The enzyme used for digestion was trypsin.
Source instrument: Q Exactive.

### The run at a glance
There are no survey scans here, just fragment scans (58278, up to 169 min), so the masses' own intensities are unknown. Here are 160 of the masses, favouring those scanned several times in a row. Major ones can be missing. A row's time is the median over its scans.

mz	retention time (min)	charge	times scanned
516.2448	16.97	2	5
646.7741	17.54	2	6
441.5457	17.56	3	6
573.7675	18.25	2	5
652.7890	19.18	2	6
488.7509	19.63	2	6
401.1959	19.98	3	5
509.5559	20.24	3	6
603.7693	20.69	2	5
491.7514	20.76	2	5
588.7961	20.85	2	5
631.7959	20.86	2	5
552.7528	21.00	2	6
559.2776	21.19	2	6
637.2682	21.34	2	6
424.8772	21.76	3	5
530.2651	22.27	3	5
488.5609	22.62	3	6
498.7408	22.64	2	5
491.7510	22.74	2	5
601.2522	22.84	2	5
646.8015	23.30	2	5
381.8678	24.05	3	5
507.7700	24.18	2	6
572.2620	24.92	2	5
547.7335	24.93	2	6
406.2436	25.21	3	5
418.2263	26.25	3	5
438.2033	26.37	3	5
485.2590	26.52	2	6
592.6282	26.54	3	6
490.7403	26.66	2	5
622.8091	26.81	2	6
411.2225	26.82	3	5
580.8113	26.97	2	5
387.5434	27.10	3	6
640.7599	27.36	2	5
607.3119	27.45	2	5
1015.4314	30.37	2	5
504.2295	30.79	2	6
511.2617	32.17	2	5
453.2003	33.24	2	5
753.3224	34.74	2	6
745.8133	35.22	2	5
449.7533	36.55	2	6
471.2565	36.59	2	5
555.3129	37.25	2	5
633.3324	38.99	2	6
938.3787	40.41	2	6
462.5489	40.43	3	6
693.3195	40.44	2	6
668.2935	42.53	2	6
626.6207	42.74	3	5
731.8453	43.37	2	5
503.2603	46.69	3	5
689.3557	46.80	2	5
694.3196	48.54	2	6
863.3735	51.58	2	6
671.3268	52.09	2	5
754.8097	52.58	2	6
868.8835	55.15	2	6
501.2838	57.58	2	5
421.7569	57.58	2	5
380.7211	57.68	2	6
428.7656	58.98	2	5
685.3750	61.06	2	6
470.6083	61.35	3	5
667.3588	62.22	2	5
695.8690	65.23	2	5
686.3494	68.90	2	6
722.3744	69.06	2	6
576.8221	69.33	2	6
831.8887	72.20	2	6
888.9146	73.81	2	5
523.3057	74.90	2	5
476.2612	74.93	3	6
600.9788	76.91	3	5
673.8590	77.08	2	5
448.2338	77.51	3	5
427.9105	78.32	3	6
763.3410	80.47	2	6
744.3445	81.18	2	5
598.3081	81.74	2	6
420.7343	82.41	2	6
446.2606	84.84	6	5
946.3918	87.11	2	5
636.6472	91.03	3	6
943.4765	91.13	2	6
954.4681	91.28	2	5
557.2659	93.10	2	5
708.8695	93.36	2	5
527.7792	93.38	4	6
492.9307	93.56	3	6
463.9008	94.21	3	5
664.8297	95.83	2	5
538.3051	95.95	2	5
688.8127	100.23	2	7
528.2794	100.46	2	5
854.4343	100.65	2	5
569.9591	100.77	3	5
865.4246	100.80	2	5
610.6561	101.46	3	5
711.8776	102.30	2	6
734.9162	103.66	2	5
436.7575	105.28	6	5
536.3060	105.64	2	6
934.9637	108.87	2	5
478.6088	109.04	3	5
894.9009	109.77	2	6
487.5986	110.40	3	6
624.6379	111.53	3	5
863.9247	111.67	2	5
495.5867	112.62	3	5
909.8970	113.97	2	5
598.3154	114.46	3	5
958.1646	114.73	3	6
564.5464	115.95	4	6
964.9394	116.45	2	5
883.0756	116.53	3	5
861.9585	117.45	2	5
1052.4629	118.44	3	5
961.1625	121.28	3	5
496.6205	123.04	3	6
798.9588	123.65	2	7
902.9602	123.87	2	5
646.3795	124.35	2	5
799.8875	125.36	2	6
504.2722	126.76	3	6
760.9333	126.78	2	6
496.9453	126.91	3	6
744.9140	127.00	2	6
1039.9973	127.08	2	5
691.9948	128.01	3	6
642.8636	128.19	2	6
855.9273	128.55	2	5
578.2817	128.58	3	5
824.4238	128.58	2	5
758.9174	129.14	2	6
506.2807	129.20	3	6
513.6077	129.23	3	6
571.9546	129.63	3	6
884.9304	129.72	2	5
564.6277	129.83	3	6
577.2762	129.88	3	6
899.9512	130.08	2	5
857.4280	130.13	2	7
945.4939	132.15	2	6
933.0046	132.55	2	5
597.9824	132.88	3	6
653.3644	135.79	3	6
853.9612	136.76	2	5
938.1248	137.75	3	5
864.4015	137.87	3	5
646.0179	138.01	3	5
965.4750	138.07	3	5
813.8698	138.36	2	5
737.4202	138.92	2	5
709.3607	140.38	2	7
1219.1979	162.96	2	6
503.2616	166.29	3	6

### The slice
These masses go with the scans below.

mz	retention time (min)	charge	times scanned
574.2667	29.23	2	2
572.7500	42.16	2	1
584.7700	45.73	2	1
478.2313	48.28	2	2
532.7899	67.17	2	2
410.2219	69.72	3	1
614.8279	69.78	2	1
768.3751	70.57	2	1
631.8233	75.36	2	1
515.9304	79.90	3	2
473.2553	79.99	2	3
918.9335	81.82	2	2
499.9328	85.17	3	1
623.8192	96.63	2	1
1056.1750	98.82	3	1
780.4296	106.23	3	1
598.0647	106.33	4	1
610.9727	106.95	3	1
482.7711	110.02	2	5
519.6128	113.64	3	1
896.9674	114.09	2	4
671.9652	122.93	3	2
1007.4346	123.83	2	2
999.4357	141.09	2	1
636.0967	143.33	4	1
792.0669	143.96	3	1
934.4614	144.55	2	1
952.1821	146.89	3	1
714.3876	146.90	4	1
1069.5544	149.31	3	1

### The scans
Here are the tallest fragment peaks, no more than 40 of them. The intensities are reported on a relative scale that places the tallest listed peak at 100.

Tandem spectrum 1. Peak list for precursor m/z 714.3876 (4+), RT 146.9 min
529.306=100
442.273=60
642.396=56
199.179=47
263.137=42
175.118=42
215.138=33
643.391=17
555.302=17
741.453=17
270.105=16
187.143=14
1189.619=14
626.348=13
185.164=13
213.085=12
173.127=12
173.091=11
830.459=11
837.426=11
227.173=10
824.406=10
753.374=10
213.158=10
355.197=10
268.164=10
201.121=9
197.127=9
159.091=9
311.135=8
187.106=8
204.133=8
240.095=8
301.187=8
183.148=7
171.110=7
Call: IIEQAAASAPDGIITTLADFDVLSGPIR
Conf.: probable
Marked peaks:
529.306=100 [y5]
442.273=60 [y4]
642.396=56 [y6]
199.179=47 [a2]
263.137=42 [?]
175.118=42 [y1]
215.138=33 [internal-IT]
643.391=17 [?]
555.302=17 [?]
741.453=17 [y7]
270.105=16 [internal-PDG]
187.143=14 [internal-IT-CO]
1189.619=14 [y11]
626.348=13 [b6]
185.164=13 [internal-VL-CO]
213.085=12 [internal-PD]
173.127=12 [internal-LS-CO]
173.091=11 [?]
830.459=11 [?]
837.426=11 [?]
227.173=10 [b2]
824.406=10 [?]
753.374=10 [?]
213.158=10 [internal-VL]
355.197=10 [internal-LSGP]
268.164=10 [internal-GPI]
201.121=9 [internal-LS]
197.127=9 [internal-IT-H2O]
159.091=9 [?]
311.135=8 [?]
187.106=8 [?]
204.133=8 [?]
240.095=8 [?]
301.187=8 [?]
183.148=7 [?]
171.110=7 [internal-GI]

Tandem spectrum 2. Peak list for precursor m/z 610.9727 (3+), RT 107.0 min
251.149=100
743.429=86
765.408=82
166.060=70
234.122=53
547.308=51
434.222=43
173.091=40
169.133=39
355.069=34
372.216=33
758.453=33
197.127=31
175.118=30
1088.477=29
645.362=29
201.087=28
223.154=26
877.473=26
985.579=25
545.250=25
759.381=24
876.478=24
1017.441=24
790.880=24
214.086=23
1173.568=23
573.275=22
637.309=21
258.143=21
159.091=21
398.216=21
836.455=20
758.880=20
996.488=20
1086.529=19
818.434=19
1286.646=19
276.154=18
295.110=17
Call: no reliable match

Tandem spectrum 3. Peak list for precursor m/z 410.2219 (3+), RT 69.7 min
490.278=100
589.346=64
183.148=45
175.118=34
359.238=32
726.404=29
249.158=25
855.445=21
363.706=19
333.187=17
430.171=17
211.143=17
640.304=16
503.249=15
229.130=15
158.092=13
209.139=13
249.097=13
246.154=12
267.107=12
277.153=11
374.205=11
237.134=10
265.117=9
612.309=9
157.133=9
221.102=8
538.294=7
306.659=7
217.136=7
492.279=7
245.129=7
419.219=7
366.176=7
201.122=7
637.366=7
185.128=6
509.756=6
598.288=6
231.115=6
Call: PLYEHVMIAR
Conf.: confident
Marked peaks:
490.278=100 [y4]
589.346=64 [y5]
183.148=45 [a2]
175.118=34 [y1]
359.238=32 [y3]
726.404=29 [y6]
249.158=25 [internal-LY-CO]
855.445=21 [y7]
363.706=19 [y6^2+]
333.187=17 [?]
430.171=17 [internal-YEH]
211.143=17 [b2]
640.304=16 [b5]
503.249=15 [b4]
229.130=15 [y2-NH3]
158.092=13 [y1-NH3]
209.139=13 [internal-HV-CO]
249.097=13 [internal-EH-H2O]
246.154=12 [y2]
267.107=12 [internal-EH]
277.153=11 [internal-LY]
374.205=11 [b3]
237.134=10 [internal-HV]
265.117=9 [?]
612.309=9 [a5]
157.133=9 [internal-IA-CO]
221.102=8 [?]
538.294=7 [?]
306.659=7 [?]
217.136=7 [internal-MI-CO]
492.279=7 [?]
245.129=7 [internal-MI]
419.219=7 [y7-H2O^2+]
366.176=7 [internal-EHV]
201.122=7 [?]
637.366=7 [?]
185.128=6 [internal-IA]
509.756=6 [y8^2+]
598.288=6 [?]
231.115=6 [internal-VM]

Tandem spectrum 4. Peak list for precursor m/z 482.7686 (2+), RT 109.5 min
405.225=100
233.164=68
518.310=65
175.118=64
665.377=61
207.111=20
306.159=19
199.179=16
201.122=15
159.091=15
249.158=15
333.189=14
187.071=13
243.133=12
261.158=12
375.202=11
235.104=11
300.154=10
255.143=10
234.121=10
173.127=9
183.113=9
Call: unassigned

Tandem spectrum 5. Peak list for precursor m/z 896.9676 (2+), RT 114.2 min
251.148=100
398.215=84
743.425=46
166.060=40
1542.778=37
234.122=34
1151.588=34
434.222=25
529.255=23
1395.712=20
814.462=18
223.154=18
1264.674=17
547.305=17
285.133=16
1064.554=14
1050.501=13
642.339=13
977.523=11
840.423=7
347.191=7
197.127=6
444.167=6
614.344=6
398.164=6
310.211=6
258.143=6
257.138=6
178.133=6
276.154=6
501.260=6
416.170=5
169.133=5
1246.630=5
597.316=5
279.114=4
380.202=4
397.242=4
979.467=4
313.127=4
Call: IHFMLSSYAPVISAEK
Conf.: confident
Marked peaks:
251.148=100 [b2]
398.215=84 [b3]
743.425=46 [y7]
166.060=40 [?]
1542.778=37 [y14]
234.122=34 [?]
1151.588=34 [y11]
434.222=25 [y4]
529.255=23 [b4]
1395.712=20 [y13]
814.462=18 [y8]
223.154=18 [a2]
1264.674=17 [y12]
547.305=17 [y5]
285.133=16 [internal-HF]
1064.554=14 [y10]
1050.501=13 [b9]
642.339=13 [b5]
977.523=11 [y9]
840.423=7 [y15^2+]
347.191=7 [y3]
197.127=6 [internal-PV]
444.167=6 [?]
614.344=6 [a5]
398.164=6 [?]
310.211=6 [internal-PVI]
258.143=6 [y2-H2O]
257.138=6 [internal-HF-CO]
178.133=6 [?]
276.154=6 [y2]
501.260=6 [a4]
416.170=5 [internal-HFM]
169.133=5 [internal-PV-CO]
1246.630=5 [b11]
597.316=5 [?]
279.114=4 [internal-FM]
380.202=4 [b3-H2O]
397.242=4 [internal-PVIS]
979.467=4 [b8]
313.127=4 [?]

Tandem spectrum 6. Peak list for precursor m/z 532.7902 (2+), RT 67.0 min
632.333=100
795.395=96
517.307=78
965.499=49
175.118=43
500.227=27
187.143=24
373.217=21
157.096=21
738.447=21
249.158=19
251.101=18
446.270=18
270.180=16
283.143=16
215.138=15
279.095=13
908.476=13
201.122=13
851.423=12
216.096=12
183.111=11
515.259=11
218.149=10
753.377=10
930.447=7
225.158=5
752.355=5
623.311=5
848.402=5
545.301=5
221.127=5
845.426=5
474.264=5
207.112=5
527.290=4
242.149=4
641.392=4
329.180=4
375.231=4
Call: VGLYDAATVR
Conf.: confident
Marked peaks:
632.333=100 [y6]
795.395=96 [y7]
517.307=78 [y5]
965.499=49 [y9]
175.118=43 [y1]
500.227=27 [?]
187.143=24 [?]
373.217=21 [?]
157.096=21 [b2]
738.447=21 [?]
249.158=19 [?]
251.101=18 [internal-YD-CO]
446.270=18 [y4]
270.180=16 [b3]
283.143=16 [?]
215.138=15 [?]
279.095=13 [internal-YD]
908.476=13 [y8]
201.122=13 [internal-TV]
851.423=12 [?]
216.096=12 [?]
183.111=11 [internal-TV-H2O]
515.259=11 [?]
218.149=10 [?]
753.377=10 [?]
930.447=7 [?]
225.158=5 [?]
752.355=5 [?]
623.311=5 [?]
848.402=5 [?]
545.301=5 [?]
221.127=5 [?]
845.426=5 [?]
474.264=5 [?]
207.112=5 [?]
527.290=4 [?]
242.149=4 [?]
641.392=4 [?]
329.180=4 [?]
375.231=4 [y3]

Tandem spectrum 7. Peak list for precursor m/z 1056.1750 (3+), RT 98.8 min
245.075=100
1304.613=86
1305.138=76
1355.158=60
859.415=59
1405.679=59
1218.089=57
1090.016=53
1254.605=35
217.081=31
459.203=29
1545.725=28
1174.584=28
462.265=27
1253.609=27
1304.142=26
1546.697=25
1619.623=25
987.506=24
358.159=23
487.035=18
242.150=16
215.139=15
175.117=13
Call: DEITTTASGLQYEVINQGSGDKPNADSTVR
Conf.: probable
Marked peaks:
245.075=100 [b2]
1304.613=86 [?]
1305.138=76 [?]
1355.158=60 [?]
859.415=59 [y8]
1405.679=59 [?]
1218.089=57 [y23^2+]
1090.016=53 [?]
1254.605=35 [?]
217.081=31 [a2]
459.203=29 [b4]
1545.725=28 [y15]
1174.584=28 [y22^2+]
462.265=27 [y4]
1253.609=27 [y24^2+]
1304.142=26 [y25^2+]
1546.697=25 [?]
1619.623=25 [?]
987.506=24 [y9]
358.159=23 [b3]
487.035=18 [?]
242.150=16 [internal-LQ]
215.139=15 [internal-IT]
175.117=13 [y1]

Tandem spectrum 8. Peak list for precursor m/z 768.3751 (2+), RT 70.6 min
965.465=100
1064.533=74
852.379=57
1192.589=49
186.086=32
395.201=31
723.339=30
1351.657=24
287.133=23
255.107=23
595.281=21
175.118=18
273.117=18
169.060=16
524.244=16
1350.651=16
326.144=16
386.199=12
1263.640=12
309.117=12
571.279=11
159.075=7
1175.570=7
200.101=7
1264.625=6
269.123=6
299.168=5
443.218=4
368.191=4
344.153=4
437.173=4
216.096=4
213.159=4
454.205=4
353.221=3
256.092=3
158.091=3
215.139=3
Call: GQSAQVLEQAEGYR
Conf.: confident
Marked peaks:
965.465=100 [y8]
1064.533=74 [y9]
852.379=57 [y7]
1192.589=49 [y10]
186.086=32 [b2]
395.201=31 [y3]
723.339=30 [y6]
1351.657=24 [y12 iso1]
287.133=23 [internal-QSA]
255.107=23 [b3-H2O]
595.281=21 [y5]
175.118=18 [y1]
273.117=18 [b3]
169.060=16 [b2-NH3]
524.244=16 [y4]
1350.651=16 [y12]
326.144=16 [b4-H2O]
386.199=12 [internal-SAQV]
1263.640=12 [?]
309.117=12 [?]
571.279=11 [b6]
159.075=7 [internal-SA]
1175.570=7 [y10-NH3]
200.101=7 [internal-AQ]
1264.625=6 [?]
269.123=6 [internal-QSA-H2O]
299.168=5 [internal-AQV]
443.218=4 [?]
368.191=4 [?]
344.153=4 [b4]
437.173=4 [?]
216.096=4 [internal-QS]
213.159=4 [internal-VL]
454.205=4 [b5-H2O]
353.221=3 [?]
256.092=3 [b3-NH3]
158.091=3 [a2]
215.139=3 [?]

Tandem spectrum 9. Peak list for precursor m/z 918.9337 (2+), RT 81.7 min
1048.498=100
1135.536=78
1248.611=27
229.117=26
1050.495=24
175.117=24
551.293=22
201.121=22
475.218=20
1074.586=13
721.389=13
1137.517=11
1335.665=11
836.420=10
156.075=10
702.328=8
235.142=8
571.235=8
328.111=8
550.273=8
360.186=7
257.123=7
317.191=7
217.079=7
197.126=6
Call: VETDGSLSPDDAVAYAAR
Conf.: confident
Marked peaks:
1048.498=100 [y10]
1135.536=78 [y11]
1248.611=27 [y12]
229.117=26 [b2]
1050.495=24 [?]
175.117=24 [y1]
551.293=22 [y5]
201.121=22 [a2]
475.218=20 [?]
1074.586=13 [?]
721.389=13 [y7]
1137.517=11 [?]
1335.665=11 [?]
836.420=10 [y8]
156.075=10 [?]
702.328=8 [b7]
235.142=8 [?]
571.235=8 [b6-H2O]
328.111=8 [internal-PDD]
550.273=8 [?]
360.186=7 [?]
257.123=7 [?]
317.191=7 [y3]
217.079=7 [internal-TD]
197.126=6 [?]

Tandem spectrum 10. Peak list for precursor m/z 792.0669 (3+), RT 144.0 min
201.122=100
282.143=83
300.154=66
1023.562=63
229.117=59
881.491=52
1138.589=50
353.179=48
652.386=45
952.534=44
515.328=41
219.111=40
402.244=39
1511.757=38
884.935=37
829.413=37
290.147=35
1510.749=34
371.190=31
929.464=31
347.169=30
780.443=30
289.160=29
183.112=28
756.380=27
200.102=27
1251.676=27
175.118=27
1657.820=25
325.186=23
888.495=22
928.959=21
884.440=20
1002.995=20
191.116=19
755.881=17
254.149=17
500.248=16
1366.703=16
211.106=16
Call: EVAAFAQFGSDLDAATQHLLNR
Conf.: confident
Marked peaks:
201.122=100 [a2]
282.143=83 [b3-H2O]
300.154=66 [b3]
1023.562=63 [y9]
229.117=59 [b2]
881.491=52 [y7]
1138.589=50 [y10]
353.179=48 [b4-H2O]
652.386=45 [y5]
952.534=44 [y8]
515.328=41 [y4]
219.111=40 [internal-AF]
402.244=39 [y3]
1511.757=38 [y14 iso1]
884.935=37 [y16-NH3^2+]
829.413=37 [y15^2+]
290.147=35 [internal-AAF]
1510.749=34 [y14]
371.190=31 [b4]
929.464=31 [y17^2+ iso1]
347.169=30 [internal-FAQ]
780.443=30 [y6]
289.160=29 [y2]
183.112=28 [?]
756.380=27 [y14^2+ iso1]
200.102=27 [internal-AQ]
1251.676=27 [y11]
175.118=27 [y1]
1657.820=25 [y15]
325.186=23 [?]
888.495=22 [?]
928.959=21 [y17^2+]
884.440=20 [y16-H2O^2+]
1002.995=20 [?]
191.116=19 [internal-AF-CO]
755.881=17 [y14^2+]
254.149=17 [?]
500.248=16 [b5-H2O]
1366.703=16 [y12]
211.106=16 [b2-H2O]

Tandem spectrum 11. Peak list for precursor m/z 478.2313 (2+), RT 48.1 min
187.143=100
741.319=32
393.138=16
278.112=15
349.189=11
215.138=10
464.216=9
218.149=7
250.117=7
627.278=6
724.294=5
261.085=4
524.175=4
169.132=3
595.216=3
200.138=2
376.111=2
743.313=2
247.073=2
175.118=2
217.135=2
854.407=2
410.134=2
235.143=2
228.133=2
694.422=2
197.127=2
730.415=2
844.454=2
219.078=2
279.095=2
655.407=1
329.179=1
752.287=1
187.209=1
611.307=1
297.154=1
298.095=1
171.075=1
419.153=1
Call: TINYDMAK
Conf.: confident
Marked peaks:
187.143=100 [a2]
741.319=32 [y6]
393.138=16 [internal-NYD]
278.112=15 [internal-NY]
349.189=11 [y3]
215.138=10 [b2]
464.216=9 [y4]
218.149=7 [y2]
250.117=7 [internal-NY-CO]
627.278=6 [y5]
724.294=5 [y6-NH3]
261.085=4 [?]
524.175=4 [internal-NYDM]
169.132=3 [?]
595.216=3 [?]
200.138=2 [y2-H2O]
376.111=2 [?]
743.313=2 [?]
247.073=2 [internal-DM]
175.118=2 [?]
217.135=2 [?]
854.407=2 [y7]
410.134=2 [internal-YDM]
235.143=2 [?]
228.133=2 [internal-IN]
694.422=2 [?]
197.127=2 [b2-H2O]
730.415=2 [?]
844.454=2 [?]
219.078=2 [internal-DM-CO]
279.095=2 [internal-YD]
655.407=1 [?]
329.179=1 [b3]
752.287=1 [?]
187.209=1 [?]
611.307=1 [?]
297.154=1 [?]
298.095=1 [?]
171.075=1 [?]
419.153=1 [?]

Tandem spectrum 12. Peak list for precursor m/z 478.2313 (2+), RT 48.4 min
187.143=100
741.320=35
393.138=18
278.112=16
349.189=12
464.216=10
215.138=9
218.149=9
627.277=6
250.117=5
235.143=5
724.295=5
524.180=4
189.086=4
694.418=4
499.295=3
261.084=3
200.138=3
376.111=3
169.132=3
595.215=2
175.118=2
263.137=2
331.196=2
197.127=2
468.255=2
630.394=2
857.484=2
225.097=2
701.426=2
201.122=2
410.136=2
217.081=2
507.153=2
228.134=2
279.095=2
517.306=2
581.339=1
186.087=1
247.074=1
Same precursor as scan 11 and at about the same time. Recurring here: scan 11's b2, y2, y3, y4, y5 and y6.
Call: TINYDMAK
Conf.: confident
Marked peaks:
187.143=100 [a2]
741.320=35 [y6]
393.138=18 [internal-NYD]
278.112=16 [internal-NY]
349.189=12 [y3]
464.216=10 [y4]
215.138=9 [b2]
218.149=9 [y2]
627.277=6 [y5]
250.117=5 [internal-NY-CO]
235.143=5 [?]
724.295=5 [y6-NH3]
524.180=4 [internal-NYDM]
189.086=4 [?]
694.418=4 [?]
499.295=3 [?]
261.084=3 [?]
200.138=3 [y2-H2O]
376.111=3 [?]
169.132=3 [?]
595.215=2 [?]
175.118=2 [?]
263.137=2 [?]
331.196=2 [?]
197.127=2 [b2-H2O]
468.255=2 [?]
630.394=2 [?]
857.484=2 [?]
225.097=2 [?]
701.426=2 [?]
201.122=2 [y2-NH3]
410.136=2 [internal-YDM]
217.081=2 [?]
507.153=2 [?]
228.134=2 [internal-IN]
279.095=2 [internal-YD]
517.306=2 [?]
581.339=1 [?]
186.087=1 [?]
247.074=1 [internal-DM]

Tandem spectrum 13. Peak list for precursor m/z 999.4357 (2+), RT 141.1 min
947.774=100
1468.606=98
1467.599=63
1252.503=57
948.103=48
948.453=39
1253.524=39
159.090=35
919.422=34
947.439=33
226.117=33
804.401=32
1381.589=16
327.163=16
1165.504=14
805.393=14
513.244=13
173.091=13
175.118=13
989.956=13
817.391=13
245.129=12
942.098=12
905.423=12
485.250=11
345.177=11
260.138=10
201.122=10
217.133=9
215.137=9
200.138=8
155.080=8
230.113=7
Call: ATATWSQSMDDFSFFTR
Conf.: probable
Marked peaks:
947.774=100 [?]
1468.606=98 [y12 iso1]
1467.599=63 [y12]
1252.503=57 [?]
948.103=48 [?]
948.453=39 [?]
1253.524=39 [?]
159.090=35 [imm W]
919.422=34 [y7]
947.439=33 [?]
226.117=33 [b3-H2O]
804.401=32 [y6]
1381.589=16 [?]
327.163=16 [b4-H2O]
1165.504=14 [y9]
805.393=14 [?]
513.244=13 [b5-H2O]
173.091=13 [b2]
175.118=13 [y1]
989.956=13 [?]
817.391=13 [?]
245.129=12 [?]
942.098=12 [?]
905.423=12 [?]
485.250=11 [?]
345.177=11 [b4]
260.138=10 [?]
201.122=10 [?]
217.133=9 [?]
215.137=9 [?]
200.138=8 [?]
155.080=8 [b2-H2O]
230.113=7 [?]

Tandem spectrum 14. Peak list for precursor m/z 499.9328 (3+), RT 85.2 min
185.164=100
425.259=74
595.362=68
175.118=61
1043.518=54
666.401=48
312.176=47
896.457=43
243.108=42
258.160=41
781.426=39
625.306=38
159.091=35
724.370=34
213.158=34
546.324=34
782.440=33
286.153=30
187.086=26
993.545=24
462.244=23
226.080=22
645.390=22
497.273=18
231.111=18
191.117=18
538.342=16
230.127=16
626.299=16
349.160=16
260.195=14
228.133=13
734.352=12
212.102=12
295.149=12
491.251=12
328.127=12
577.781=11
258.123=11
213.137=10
Call: VLNQFDDAGILHR
Conf.: confident
Marked peaks:
185.164=100 [a2]
425.259=74 [y3]
595.362=68 [y5]
175.118=61 [y1]
1043.518=54 [y9]
666.401=48 [y6]
312.176=47 [y2]
896.457=43 [y8]
243.108=42 [internal-NQ]
258.160=41 [?]
781.426=39 [y7]
625.306=38 [?]
159.091=35 [?]
724.370=34 [?]
213.158=34 [b2]
546.324=34 [?]
782.440=33 [?]
286.153=30 [?]
187.086=26 [?]
993.545=24 [?]
462.244=23 [?]
226.080=22 [?]
645.390=22 [?]
497.273=18 [?]
231.111=18 [?]
191.117=18 [?]
538.342=16 [y4]
230.127=16 [?]
626.299=16 [?]
349.160=16 [?]
260.195=14 [?]
228.133=13 [internal-LN]
734.352=12 [?]
212.102=12 [?]
295.149=12 [y2-NH3]
491.251=12 [?]
328.127=12 [?]
577.781=11 [y10-NH3^2+]
258.123=11 [?]
213.137=10 [?]

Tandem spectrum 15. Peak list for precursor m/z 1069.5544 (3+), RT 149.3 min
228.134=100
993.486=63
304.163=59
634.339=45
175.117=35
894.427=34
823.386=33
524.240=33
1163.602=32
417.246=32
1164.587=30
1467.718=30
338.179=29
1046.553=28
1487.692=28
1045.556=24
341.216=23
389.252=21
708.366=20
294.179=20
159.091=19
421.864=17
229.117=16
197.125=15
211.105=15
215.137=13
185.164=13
Call: FGVLPGNNINSGPGFVTADALGLVADLAGEYR isolated at M+2
Conf.: probable
Marked peaks:
228.134=100 [internal-NI]
993.486=63 [y9]
304.163=59 [b3]
634.339=45 [?]
175.117=35 [y1]
894.427=34 [y8]
823.386=33 [y7]
524.240=33 [y4]
1163.602=32 [y11]
417.246=32 [b4]
1164.587=30 [?]
1467.718=30 [?]
338.179=29 [y2]
1046.553=28 [?]
1487.692=28 [?]
1045.556=24 [?]
341.216=23 [internal-GLVA]
389.252=21 [a4]
708.366=20 [y6]
294.179=20 [?]
159.091=19 [?]
421.864=17 [?]
229.117=16 [internal-DL]
197.125=15 [?]
211.105=15 [?]
215.137=13 [?]
185.164=13 [?]

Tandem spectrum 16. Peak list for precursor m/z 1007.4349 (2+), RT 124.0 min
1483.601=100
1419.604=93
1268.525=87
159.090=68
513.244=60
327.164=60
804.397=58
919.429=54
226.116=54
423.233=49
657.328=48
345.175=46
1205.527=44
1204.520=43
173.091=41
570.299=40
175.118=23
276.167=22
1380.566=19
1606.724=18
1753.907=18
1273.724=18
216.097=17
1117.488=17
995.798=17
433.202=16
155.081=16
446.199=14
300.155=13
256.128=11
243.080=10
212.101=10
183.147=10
Relative to scan 13, this peptide measures about 16.00 Da heavier. Recurring here: that scan's b2, b4, y1, y6 and y7. Moved by the same mass: that scan's y12 to 1483.601.
Call: ATATWSQSM[+15.9949]DDFSFFTR
Conf.: confident
Marked peaks:
1483.601=100 [y12]
1419.604=93 [y12-CH4SO]
1268.525=87 [y10]
159.090=68 [imm W]
513.244=60 [b5-H2O]
327.164=60 [b4-H2O]
804.397=58 [y6]
919.429=54 [y7]
226.116=54 [b3-H2O]
423.233=49 [y3]
657.328=48 [y5]
345.175=46 [b4]
1205.527=44 [y10-CH4SO iso1]
1204.520=43 [y10-CH4SO]
173.091=41 [b2]
570.299=40 [y4]
175.118=23 [y1]
276.167=22 [y2]
1380.566=19 [b13-CH4SO]
1606.724=18 [?]
1753.907=18 [?]
1273.724=18 [?]
216.097=17 [internal-SQ]
1117.488=17 [y9-CH4SO]
995.798=17 [?]
433.202=16 [?]
155.081=16 [b2-H2O]
446.199=14 [internal-ATWS]
300.155=13 [?]
256.128=11 [?]
243.080=10 [?]
212.101=10 [?]
183.147=10 [?]

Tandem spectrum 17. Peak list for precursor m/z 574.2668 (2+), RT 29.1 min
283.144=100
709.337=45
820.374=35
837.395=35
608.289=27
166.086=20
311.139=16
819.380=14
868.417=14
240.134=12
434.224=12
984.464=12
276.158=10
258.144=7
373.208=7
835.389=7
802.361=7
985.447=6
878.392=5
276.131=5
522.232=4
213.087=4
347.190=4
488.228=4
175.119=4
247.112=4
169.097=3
Call: YFQTSSSAEK
Conf.: confident
Marked peaks:
283.144=100 [a2]
709.337=45 [y7]
820.374=35 [y8-NH3]
837.395=35 [y8]
608.289=27 [y6]
166.086=20 [?]
311.139=16 [b2]
819.380=14 [y8-H2O]
868.417=14 [?]
240.134=12 [?]
434.224=12 [y4]
984.464=12 [y9]
276.158=10 [y2]
258.144=7 [y2-H2O]
373.208=7 [?]
835.389=7 [?]
802.361=7 [?]
985.447=6 [?]
878.392=5 [?]
276.131=5 [?]
522.232=4 [b4-H2O]
213.087=4 [?]
347.190=4 [y3]
488.228=4 [?]
175.119=4 [?]
247.112=4 [?]
169.097=3 [?]

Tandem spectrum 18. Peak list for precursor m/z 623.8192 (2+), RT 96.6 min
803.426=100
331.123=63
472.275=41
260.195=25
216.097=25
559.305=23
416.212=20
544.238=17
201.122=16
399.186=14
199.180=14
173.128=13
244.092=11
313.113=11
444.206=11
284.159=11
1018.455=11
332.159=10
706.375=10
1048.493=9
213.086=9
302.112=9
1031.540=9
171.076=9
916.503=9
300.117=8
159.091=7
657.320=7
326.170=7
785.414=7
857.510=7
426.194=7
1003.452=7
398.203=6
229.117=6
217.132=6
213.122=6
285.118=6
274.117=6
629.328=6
Call: SGADLPFSPDLK
Conf.: confident
Marked peaks:
803.426=100 [y7]
331.123=63 [b4]
472.275=41 [y4]
260.195=25 [y2]
216.097=25 [b3]
559.305=23 [y5]
416.212=20 [a5]
544.238=17 [internal-PFSPD]
201.122=16 [internal-DL-CO]
399.186=14 [?]
199.180=14 [?]
173.128=13 [?]
244.092=11 [internal-GAD]
313.113=11 [b4-H2O]
444.206=11 [b5]
284.159=11 [?]
1018.455=11 [?]
332.159=10 [internal-PFS]
706.375=10 [y6]
1048.493=9 [?]
213.086=9 [internal-PD]
302.112=9 [?]
1031.540=9 [y9]
171.076=9 [?]
916.503=9 [y8]
300.117=8 [internal-SPD]
159.091=7 [?]
657.320=7 [internal-PFSPDL]
326.170=7 [internal-DLP]
785.414=7 [y7-H2O]
857.510=7 [?]
426.194=7 [b5-H2O]
1003.452=7 [?]
398.203=6 [?]
229.117=6 [internal-DL]
217.132=6 [?]
213.122=6 [?]
285.118=6 [?]
274.117=6 [?]
629.328=6 [?]

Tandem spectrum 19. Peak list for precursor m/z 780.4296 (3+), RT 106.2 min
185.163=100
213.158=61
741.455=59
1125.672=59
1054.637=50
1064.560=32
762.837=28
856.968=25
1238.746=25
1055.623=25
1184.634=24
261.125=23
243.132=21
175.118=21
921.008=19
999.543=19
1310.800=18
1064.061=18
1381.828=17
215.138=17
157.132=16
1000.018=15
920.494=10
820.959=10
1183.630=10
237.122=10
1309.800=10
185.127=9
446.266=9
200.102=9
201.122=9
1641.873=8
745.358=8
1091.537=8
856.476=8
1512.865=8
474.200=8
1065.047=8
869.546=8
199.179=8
Call: VLESAQAEMAAIAGQKPVVTVAR
Conf.: confident
Marked peaks:
185.163=100 [a2]
213.158=61 [b2]
741.455=59 [y7]
1125.672=59 [y11]
1054.637=50 [y10]
1064.560=32 [y21^2+ iso1]
762.837=28 [?]
856.968=25 [?]
1238.746=25 [y12]
1055.623=25 [?]
1184.634=24 [?]
261.125=23 [?]
243.132=21 [internal-LE]
175.118=21 [y1]
921.008=19 [?]
999.543=19 [y20^2+]
1310.800=18 [?]
1064.061=18 [y21^2+]
1381.828=17 [?]
215.138=17 [internal-LE-CO]
157.132=16 [internal-AI-CO]
1000.018=15 [?]
920.494=10 [y18^2+]
820.959=10 [y16^2+]
1183.630=10 [?]
237.122=10 [?]
1309.800=10 [y13]
185.127=9 [internal-AI]
446.266=9 [y4]
200.102=9 [internal-AQ]
201.122=9 [internal-VT]
1641.873=8 [?]
745.358=8 [?]
1091.537=8 [?]
856.476=8 [y17^2+]
1512.865=8 [?]
474.200=8 [?]
1065.047=8 [?]
869.546=8 [y8]
199.179=8 [?]

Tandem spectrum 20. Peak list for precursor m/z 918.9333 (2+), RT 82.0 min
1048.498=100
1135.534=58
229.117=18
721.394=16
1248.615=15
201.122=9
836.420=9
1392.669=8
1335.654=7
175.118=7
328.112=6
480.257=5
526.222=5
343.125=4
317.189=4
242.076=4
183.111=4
The same precursor as scan 9 and at about the same time. Shared peaks include that scan's b2, y1, y3, y7, y8, y10, y11 and y12.
Call: VETDGSLSPDDAVAYAAR
Conf.: confident
Marked peaks:
1048.498=100 [y10]
1135.534=58 [y11]
229.117=18 [b2]
721.394=16 [y7]
1248.615=15 [y12]
201.122=9 [a2]
836.420=9 [y8]
1392.669=8 [y14]
1335.654=7 [y13]
175.118=7 [y1]
328.112=6 [internal-PDD]
480.257=5 [y4]
526.222=5 [?]
343.125=4 [?]
317.189=4 [y3]
242.076=4 [?]
183.111=4 [?]

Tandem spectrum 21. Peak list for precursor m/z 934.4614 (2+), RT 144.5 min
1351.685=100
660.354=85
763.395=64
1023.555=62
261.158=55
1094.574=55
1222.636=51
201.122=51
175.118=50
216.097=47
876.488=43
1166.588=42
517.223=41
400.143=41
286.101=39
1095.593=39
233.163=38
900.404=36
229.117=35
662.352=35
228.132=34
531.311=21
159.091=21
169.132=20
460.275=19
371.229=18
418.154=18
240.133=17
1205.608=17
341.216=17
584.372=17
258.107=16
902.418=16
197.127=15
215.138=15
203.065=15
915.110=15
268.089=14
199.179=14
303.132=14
Call: DSTNVEQAFITMAAEIK
Conf.: confident
Marked peaks:
1351.685=100 [y12]
660.354=85 [?]
763.395=64 [y7]
1023.555=62 [y9]
261.158=55 [internal-FI]
1094.574=55 [?]
1222.636=51 [y11]
201.122=51 [internal-VE-CO]
175.118=50 [?]
216.097=47 [internal-TN]
876.488=43 [y8]
1166.588=42 [?]
517.223=41 [b5]
400.143=41 [b4-H2O]
286.101=39 [b3-H2O]
1095.593=39 [?]
233.163=38 [internal-FI-CO]
900.404=36 [?]
229.117=35 [internal-VE]
662.352=35 [y6]
228.132=34 [?]
531.311=21 [y5]
159.091=21 [?]
169.132=20 [?]
460.275=19 [y4]
371.229=18 [y3-H2O]
418.154=18 [b4]
240.133=17 [?]
1205.608=17 [y11-NH3]
341.216=17 [?]
584.372=17 [?]
258.107=16 [internal-EQ]
902.418=16 [?]
197.127=15 [internal-IT-H2O]
215.138=15 [internal-IT]
203.065=15 [b2]
915.110=15 [?]
268.089=14 [?]
199.179=14 [?]
303.132=14 [?]

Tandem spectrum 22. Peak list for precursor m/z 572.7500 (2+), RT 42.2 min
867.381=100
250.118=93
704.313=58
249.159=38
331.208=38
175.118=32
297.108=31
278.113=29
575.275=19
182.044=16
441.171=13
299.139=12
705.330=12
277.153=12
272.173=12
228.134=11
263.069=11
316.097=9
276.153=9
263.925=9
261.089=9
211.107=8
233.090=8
Call: NYYEEDGVR
Conf.: probable
Marked peaks:
867.381=100 [y7]
250.118=93 [a2]
704.313=58 [y6]
249.159=38 [?]
331.208=38 [y3]
175.118=32 [y1]
297.108=31 [?]
278.113=29 [b2]
575.275=19 [y5]
182.044=16 [?]
441.171=13 [b3]
299.139=12 [?]
705.330=12 [?]
277.153=12 [?]
272.173=12 [?]
228.134=11 [?]
263.069=11 [?]
316.097=9 [?]
276.153=9 [?]
263.925=9 [?]
261.089=9 [b2-NH3]
211.107=8 [?]
233.090=8 [?]

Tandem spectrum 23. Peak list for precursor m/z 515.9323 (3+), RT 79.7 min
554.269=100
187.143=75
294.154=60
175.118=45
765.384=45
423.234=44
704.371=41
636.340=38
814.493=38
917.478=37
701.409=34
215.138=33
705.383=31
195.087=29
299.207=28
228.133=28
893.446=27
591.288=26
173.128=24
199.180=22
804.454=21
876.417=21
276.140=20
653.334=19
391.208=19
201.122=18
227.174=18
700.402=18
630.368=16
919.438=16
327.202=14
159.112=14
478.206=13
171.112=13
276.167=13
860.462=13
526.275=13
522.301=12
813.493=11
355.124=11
Call: HGVPYVQENVFTR
Conf.: confident
Marked peaks:
554.269=100 [b5]
187.143=75 [?]
294.154=60 [b3]
175.118=45 [y1]
765.384=45 [y6]
423.234=44 [y3]
704.371=41 [?]
636.340=38 [y5]
814.493=38 [?]
917.478=37 [?]
701.409=34 [?]
215.138=33 [?]
705.383=31 [?]
195.087=29 [b2]
299.207=28 [?]
228.133=28 [internal-VQ]
893.446=27 [y7]
591.288=26 [?]
173.128=24 [?]
199.180=22 [?]
804.454=21 [?]
876.417=21 [y7-NH3]
276.140=20 [b3-H2O]
653.334=19 [b6]
391.208=19 [b4]
201.122=18 [?]
227.174=18 [?]
700.402=18 [?]
630.368=16 [?]
919.438=16 [?]
327.202=14 [?]
159.112=14 [?]
478.206=13 [?]
171.112=13 [?]
276.167=13 [y2]
860.462=13 [?]
526.275=13 [a5]
522.301=12 [y4]
813.493=11 [?]
355.124=11 [?]

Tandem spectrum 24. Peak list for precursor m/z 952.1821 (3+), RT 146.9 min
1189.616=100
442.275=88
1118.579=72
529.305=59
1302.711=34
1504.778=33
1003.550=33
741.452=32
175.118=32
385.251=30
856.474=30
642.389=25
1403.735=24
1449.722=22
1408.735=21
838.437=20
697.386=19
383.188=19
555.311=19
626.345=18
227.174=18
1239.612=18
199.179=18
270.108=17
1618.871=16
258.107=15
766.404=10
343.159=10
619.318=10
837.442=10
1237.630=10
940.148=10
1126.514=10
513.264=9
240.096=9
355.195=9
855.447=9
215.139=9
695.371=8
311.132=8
The same neutral mass as scan 1, in a different charge state and at about the same time. Shared peaks include that scan's b2, b6, y1, y4, y5, y6, y7 and y11.
Call: IIEQAAASAPDGIITTLADFDVLSGPIR
Conf.: confident
Marked peaks:
1189.616=100 [y11]
442.275=88 [y4]
1118.579=72 [y10]
529.305=59 [y5]
1302.711=34 [y12]
1504.778=33 [y14]
1003.550=33 [y9]
741.452=32 [y7]
175.118=32 [y1]
385.251=30 [y3]
856.474=30 [y8]
642.389=25 [y6]
1403.735=24 [y13]
1449.722=22 [?]
1408.735=21 [?]
838.437=20 [b9-NH3]
697.386=19 [b7]
383.188=19 [internal-PDGI]
555.311=19 [b5]
626.345=18 [b6]
227.174=18 [b2]
1239.612=18 [?]
199.179=18 [a2]
270.108=17 [internal-PDG]
1618.871=16 [?]
258.107=15 [internal-EQ]
766.404=10 [b8-H2O]
343.159=10 [?]
619.318=10 [?]
837.442=10 [b9-H2O]
1237.630=10 [b13]
940.148=10 [?]
1126.514=10 [?]
513.264=9 [?]
240.096=9 [internal-EQ-H2O]
355.195=9 [internal-LSGP]
855.447=9 [b9]
215.139=9 [internal-IT]
695.371=8 [?]
311.132=8 [?]

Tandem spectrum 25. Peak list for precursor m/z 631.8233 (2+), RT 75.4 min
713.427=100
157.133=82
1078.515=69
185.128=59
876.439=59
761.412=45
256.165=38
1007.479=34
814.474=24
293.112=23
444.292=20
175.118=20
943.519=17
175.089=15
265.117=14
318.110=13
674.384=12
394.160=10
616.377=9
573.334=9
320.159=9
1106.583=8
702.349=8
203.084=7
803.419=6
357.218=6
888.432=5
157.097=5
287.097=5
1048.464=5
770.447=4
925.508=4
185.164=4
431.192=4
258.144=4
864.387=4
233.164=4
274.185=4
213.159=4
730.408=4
Call: AIAMDSTEGLVR
Conf.: confident
Marked peaks:
713.427=100 [?]
157.133=82 [a2]
1078.515=69 [y10]
185.128=59 [b2]
876.439=59 [y8]
761.412=45 [y7]
256.165=38 [b3]
1007.479=34 [y9]
814.474=24 [?]
293.112=23 [?]
444.292=20 [y4]
175.118=20 [y1]
943.519=17 [?]
175.089=15 [internal-AM-CO]
265.117=14 [?]
318.110=13 [internal-AMD]
674.384=12 [y6]
394.160=10 [?]
616.377=9 [?]
573.334=9 [y5]
320.159=9 [?]
1106.583=8 [?]
702.349=8 [?]
203.084=7 [internal-AM]
803.419=6 [?]
357.218=6 [?]
888.432=5 [?]
157.097=5 [?]
287.097=5 [?]
1048.464=5 [?]
770.447=4 [?]
925.508=4 [?]
185.164=4 [internal-LV-CO]
431.192=4 [internal-IAMD]
258.144=4 [?]
864.387=4 [?]
233.164=4 [?]
274.185=4 [y2]
213.159=4 [internal-LV]
730.408=4 [?]

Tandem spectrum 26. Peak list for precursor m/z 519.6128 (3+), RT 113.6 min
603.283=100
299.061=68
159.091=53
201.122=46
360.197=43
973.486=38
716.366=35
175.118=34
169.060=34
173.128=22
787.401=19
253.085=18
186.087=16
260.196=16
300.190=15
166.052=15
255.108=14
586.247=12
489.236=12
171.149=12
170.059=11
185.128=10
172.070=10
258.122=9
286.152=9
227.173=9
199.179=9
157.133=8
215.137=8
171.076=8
Call: GQSLVVWAINEGQR
Conf.: confident
Marked peaks:
603.283=100 [y5]
299.061=68 [?]
159.091=53 [imm W]
201.122=46 [internal-SL]
360.197=43 [y3]
973.486=38 [y8]
716.366=35 [y6]
175.118=34 [y1]
169.060=34 [b2-NH3]
173.128=22 [internal-SL-CO]
787.401=19 [y7]
253.085=18 [?]
186.087=16 [b2]
260.196=16 [?]
300.190=15 [internal-SLV]
166.052=15 [?]
255.108=14 [b3-H2O]
586.247=12 [y5-NH3]
489.236=12 [y4]
171.149=12 [?]
170.059=11 [?]
185.128=10 [internal-AI]
172.070=10 [?]
258.122=9 [internal-WA]
286.152=9 [y2-NH3]
227.173=9 [?]
199.179=9 [?]
157.133=8 [internal-AI-CO]
215.137=8 [?]
171.076=8 [?]

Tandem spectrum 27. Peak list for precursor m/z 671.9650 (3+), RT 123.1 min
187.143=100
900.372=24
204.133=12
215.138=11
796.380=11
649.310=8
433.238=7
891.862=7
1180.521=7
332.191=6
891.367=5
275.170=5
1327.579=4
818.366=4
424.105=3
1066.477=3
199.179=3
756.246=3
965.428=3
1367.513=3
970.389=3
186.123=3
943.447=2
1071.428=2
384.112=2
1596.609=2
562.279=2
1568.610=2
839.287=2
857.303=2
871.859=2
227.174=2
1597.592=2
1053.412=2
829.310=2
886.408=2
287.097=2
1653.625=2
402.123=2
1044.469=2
Call: none found

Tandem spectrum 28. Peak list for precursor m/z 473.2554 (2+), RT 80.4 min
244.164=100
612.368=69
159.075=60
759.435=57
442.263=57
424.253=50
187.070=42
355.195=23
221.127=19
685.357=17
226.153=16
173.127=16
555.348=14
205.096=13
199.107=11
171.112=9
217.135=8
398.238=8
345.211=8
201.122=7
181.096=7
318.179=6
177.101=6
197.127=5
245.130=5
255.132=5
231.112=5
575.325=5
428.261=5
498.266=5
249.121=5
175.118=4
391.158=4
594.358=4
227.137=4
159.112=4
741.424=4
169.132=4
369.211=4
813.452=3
Call: no peptide assigned

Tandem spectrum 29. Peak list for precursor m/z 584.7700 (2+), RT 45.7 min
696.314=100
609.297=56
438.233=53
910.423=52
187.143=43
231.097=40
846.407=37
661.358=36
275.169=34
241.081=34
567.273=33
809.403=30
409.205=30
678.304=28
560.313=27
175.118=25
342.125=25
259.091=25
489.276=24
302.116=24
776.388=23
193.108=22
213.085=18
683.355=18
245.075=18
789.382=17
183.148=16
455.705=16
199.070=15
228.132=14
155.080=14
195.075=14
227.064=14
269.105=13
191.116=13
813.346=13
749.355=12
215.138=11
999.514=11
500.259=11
Call: EDFDTATVNR isolated at M+1
Conf.: confident
Marked peaks:
696.314=100 [?]
609.297=56 [?]
438.233=53 [?]
910.423=52 [?]
187.143=43 [?]
231.097=40 [?]
846.407=37 [?]
661.358=36 [y6]
275.169=34 [?]
241.081=34 [?]
567.273=33 [?]
809.403=30 [?]
409.205=30 [?]
678.304=28 [?]
560.313=27 [y5]
175.118=25 [y1]
342.125=25 [?]
259.091=25 [?]
489.276=24 [y4]
302.116=24 [?]
776.388=23 [y7]
193.108=22 [?]
213.085=18 [?]
683.355=18 [?]
245.075=18 [b2]
789.382=17 [?]
183.148=16 [?]
455.705=16 [?]
199.070=15 [?]
228.132=14 [?]
155.080=14 [?]
195.075=14 [?]
227.064=14 [b2-H2O]
269.105=13 [?]
191.116=13 [?]
813.346=13 [?]
749.355=12 [?]
215.138=11 [?]
999.514=11 [?]
500.259=11 [?]

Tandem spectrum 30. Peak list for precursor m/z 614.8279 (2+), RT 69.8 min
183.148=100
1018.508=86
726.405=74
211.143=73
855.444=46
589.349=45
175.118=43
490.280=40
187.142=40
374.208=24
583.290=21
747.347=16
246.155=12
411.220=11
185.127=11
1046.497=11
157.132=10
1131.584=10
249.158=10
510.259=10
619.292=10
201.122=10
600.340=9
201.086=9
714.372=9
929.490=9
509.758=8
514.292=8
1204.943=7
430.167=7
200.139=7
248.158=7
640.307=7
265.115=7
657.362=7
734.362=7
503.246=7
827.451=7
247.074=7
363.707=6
Same neutral mass as scan 3, at another charge and at about the same time. Recurring here: scan 3's y1, y2, y4, y5, y6, y6^2+, y7 and y8^2+.
Call: PLYEHVMIAR
Conf.: confident
Marked peaks:
183.148=100 [a2]
1018.508=86 [y8]
726.405=74 [y6]
211.143=73 [b2]
855.444=46 [y7]
589.349=45 [y5]
175.118=43 [y1]
490.280=40 [y4]
187.142=40 [?]
374.208=24 [b3]
583.290=21 [?]
747.347=16 [?]
246.155=12 [y2]
411.220=11 [?]
185.127=11 [internal-IA]
1046.497=11 [?]
157.132=10 [internal-IA-CO]
1131.584=10 [y9]
249.158=10 [?]
510.259=10 [y8^2+ iso1]
619.292=10 [?]
201.122=10 [?]
600.340=9 [?]
201.086=9 [?]
714.372=9 [?]
929.490=9 [?]
509.758=8 [y8^2+]
514.292=8 [?]
1204.943=7 [?]
430.167=7 [internal-YEH]
200.139=7 [?]
248.158=7 [?]
640.307=7 [b5]
265.115=7 [?]
657.362=7 [?]
734.362=7 [?]
503.246=7 [b4]
827.451=7 [?]
247.074=7 [?]
363.707=6 [y6^2+]

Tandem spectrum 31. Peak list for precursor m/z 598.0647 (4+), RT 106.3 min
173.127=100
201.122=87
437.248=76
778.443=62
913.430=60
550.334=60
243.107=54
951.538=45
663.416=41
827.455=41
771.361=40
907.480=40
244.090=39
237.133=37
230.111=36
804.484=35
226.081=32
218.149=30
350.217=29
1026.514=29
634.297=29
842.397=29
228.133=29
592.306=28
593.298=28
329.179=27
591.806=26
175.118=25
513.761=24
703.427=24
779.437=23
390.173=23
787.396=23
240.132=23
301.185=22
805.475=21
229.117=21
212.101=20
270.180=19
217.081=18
Call: SIVHILDEQTAGVIAAHAESEKA
Conf.: confident
Marked peaks:
173.127=100 [a2]
201.122=87 [b2]
437.248=76 [b4]
778.443=62 [b7]
913.430=60 [y9]
550.334=60 [b5]
243.107=54 [?]
951.538=45 [?]
663.416=41 [b6]
827.455=41 [?]
771.361=40 [y7]
907.480=40 [b8]
244.090=39 [?]
237.133=37 [internal-VH]
230.111=36 [internal-QT]
804.484=35 [?]
226.081=32 [?]
218.149=30 [y2]
350.217=29 [internal-IVH]
1026.514=29 [y10]
634.297=29 [y6]
842.397=29 [y8]
228.133=29 [internal-AGV]
592.306=28 [y12^2+ iso1]
593.298=28 [?]
329.179=27 [y3-H2O]
591.806=26 [y12^2+]
175.118=25 [?]
513.761=24 [y10^2+]
703.427=24 [?]
779.437=23 [?]
390.173=23 [?]
787.396=23 [?]
240.132=23 [?]
301.185=22 [?]
805.475=21 [?]
229.117=21 [internal-LD]
212.101=20 [internal-QT-H2O]
270.180=19 [internal-GVI]
217.081=18 [internal-ES]

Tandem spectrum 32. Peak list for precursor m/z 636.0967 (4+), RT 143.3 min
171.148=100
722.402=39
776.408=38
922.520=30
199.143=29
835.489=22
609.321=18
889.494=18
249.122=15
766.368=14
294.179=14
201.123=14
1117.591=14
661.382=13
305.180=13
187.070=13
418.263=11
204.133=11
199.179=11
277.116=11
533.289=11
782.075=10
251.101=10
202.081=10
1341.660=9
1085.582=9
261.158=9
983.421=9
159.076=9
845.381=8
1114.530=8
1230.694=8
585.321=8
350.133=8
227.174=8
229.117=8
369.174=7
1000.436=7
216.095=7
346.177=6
Call: VVSNGTENHLFLLDLIDKDITGK
Conf.: probable
Marked peaks:
171.148=100 [a2]
722.402=39 [?]
776.408=38 [y7]
922.520=30 [?]
199.143=29 [b2]
835.489=22 [?]
609.321=18 [?]
889.494=18 [y8]
249.122=15 [?]
766.368=14 [?]
294.179=14 [?]
201.123=14 [y4-NH3^2+]
1117.591=14 [?]
661.382=13 [y6]
305.180=13 [y3]
187.070=13 [?]
418.263=11 [y4]
204.133=11 [y2]
199.179=11 [internal-LL-CO]
277.116=11 [?]
533.289=11 [y5]
782.075=10 [?]
251.101=10 [?]
202.081=10 [internal-SN]
1341.660=9 [?]
1085.582=9 [?]
261.158=9 [internal-LF]
983.421=9 [?]
159.076=9 [internal-GT]
845.381=8 [?]
1114.530=8 [?]
1230.694=8 [y11]
585.321=8 [?]
350.133=8 [?]
227.174=8 [internal-LL]
229.117=8 [internal-LD]
369.174=7 [?]
1000.436=7 [?]
216.095=7 [?]
346.177=6 [?]

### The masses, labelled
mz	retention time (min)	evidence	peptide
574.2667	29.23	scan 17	YFQTSSSAEK
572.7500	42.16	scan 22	NYYEEDGVR
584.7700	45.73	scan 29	EDFDTATVNR isolated at M+1
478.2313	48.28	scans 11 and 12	TINYDMAK
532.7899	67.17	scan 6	VGLYDAATVR
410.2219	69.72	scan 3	PLYEHVMIAR
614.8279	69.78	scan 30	PLYEHVMIAR
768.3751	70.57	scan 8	GQSAQVLEQAEGYR
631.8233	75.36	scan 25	AIAMDSTEGLVR
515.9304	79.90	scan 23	HGVPYVQENVFTR
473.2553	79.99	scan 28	unknown
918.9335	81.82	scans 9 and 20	VETDGSLSPDDAVAYAAR
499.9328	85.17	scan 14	VLNQFDDAGILHR
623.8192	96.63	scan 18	SGADLPFSPDLK
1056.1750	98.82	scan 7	DEITTTASGLQYEVINQGSGDKPNADSTVR
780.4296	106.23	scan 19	VLESAQAEMAAIAGQKPVVTVAR
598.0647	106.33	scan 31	SIVHILDEQTAGVIAAHAESEKA
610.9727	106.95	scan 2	unknown
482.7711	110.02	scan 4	unknown
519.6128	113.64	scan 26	GQSLVVWAINEGQR
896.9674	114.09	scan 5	IHFMLSSYAPVISAEK
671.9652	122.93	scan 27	unknown
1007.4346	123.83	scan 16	ATATWSQSM[+15.9949]DDFSFFTR
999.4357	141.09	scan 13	ATATWSQSMDDFSFFTR
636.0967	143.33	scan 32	VVSNGTENHLFLLDLIDKDITGK
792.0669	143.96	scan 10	EVAAFAQFGSDLDAATQHLLNR
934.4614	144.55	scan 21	DSTNVEQAFITMAAEIK
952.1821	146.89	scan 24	IIEQAAASAPDGIITTLADFDVLSGPIR
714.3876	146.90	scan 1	IIEQAAASAPDGIITTLADFDVLSGPIR
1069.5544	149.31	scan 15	FGVLPGNNINSGPGFVTADALGLVADLAGEYR isolated at M+2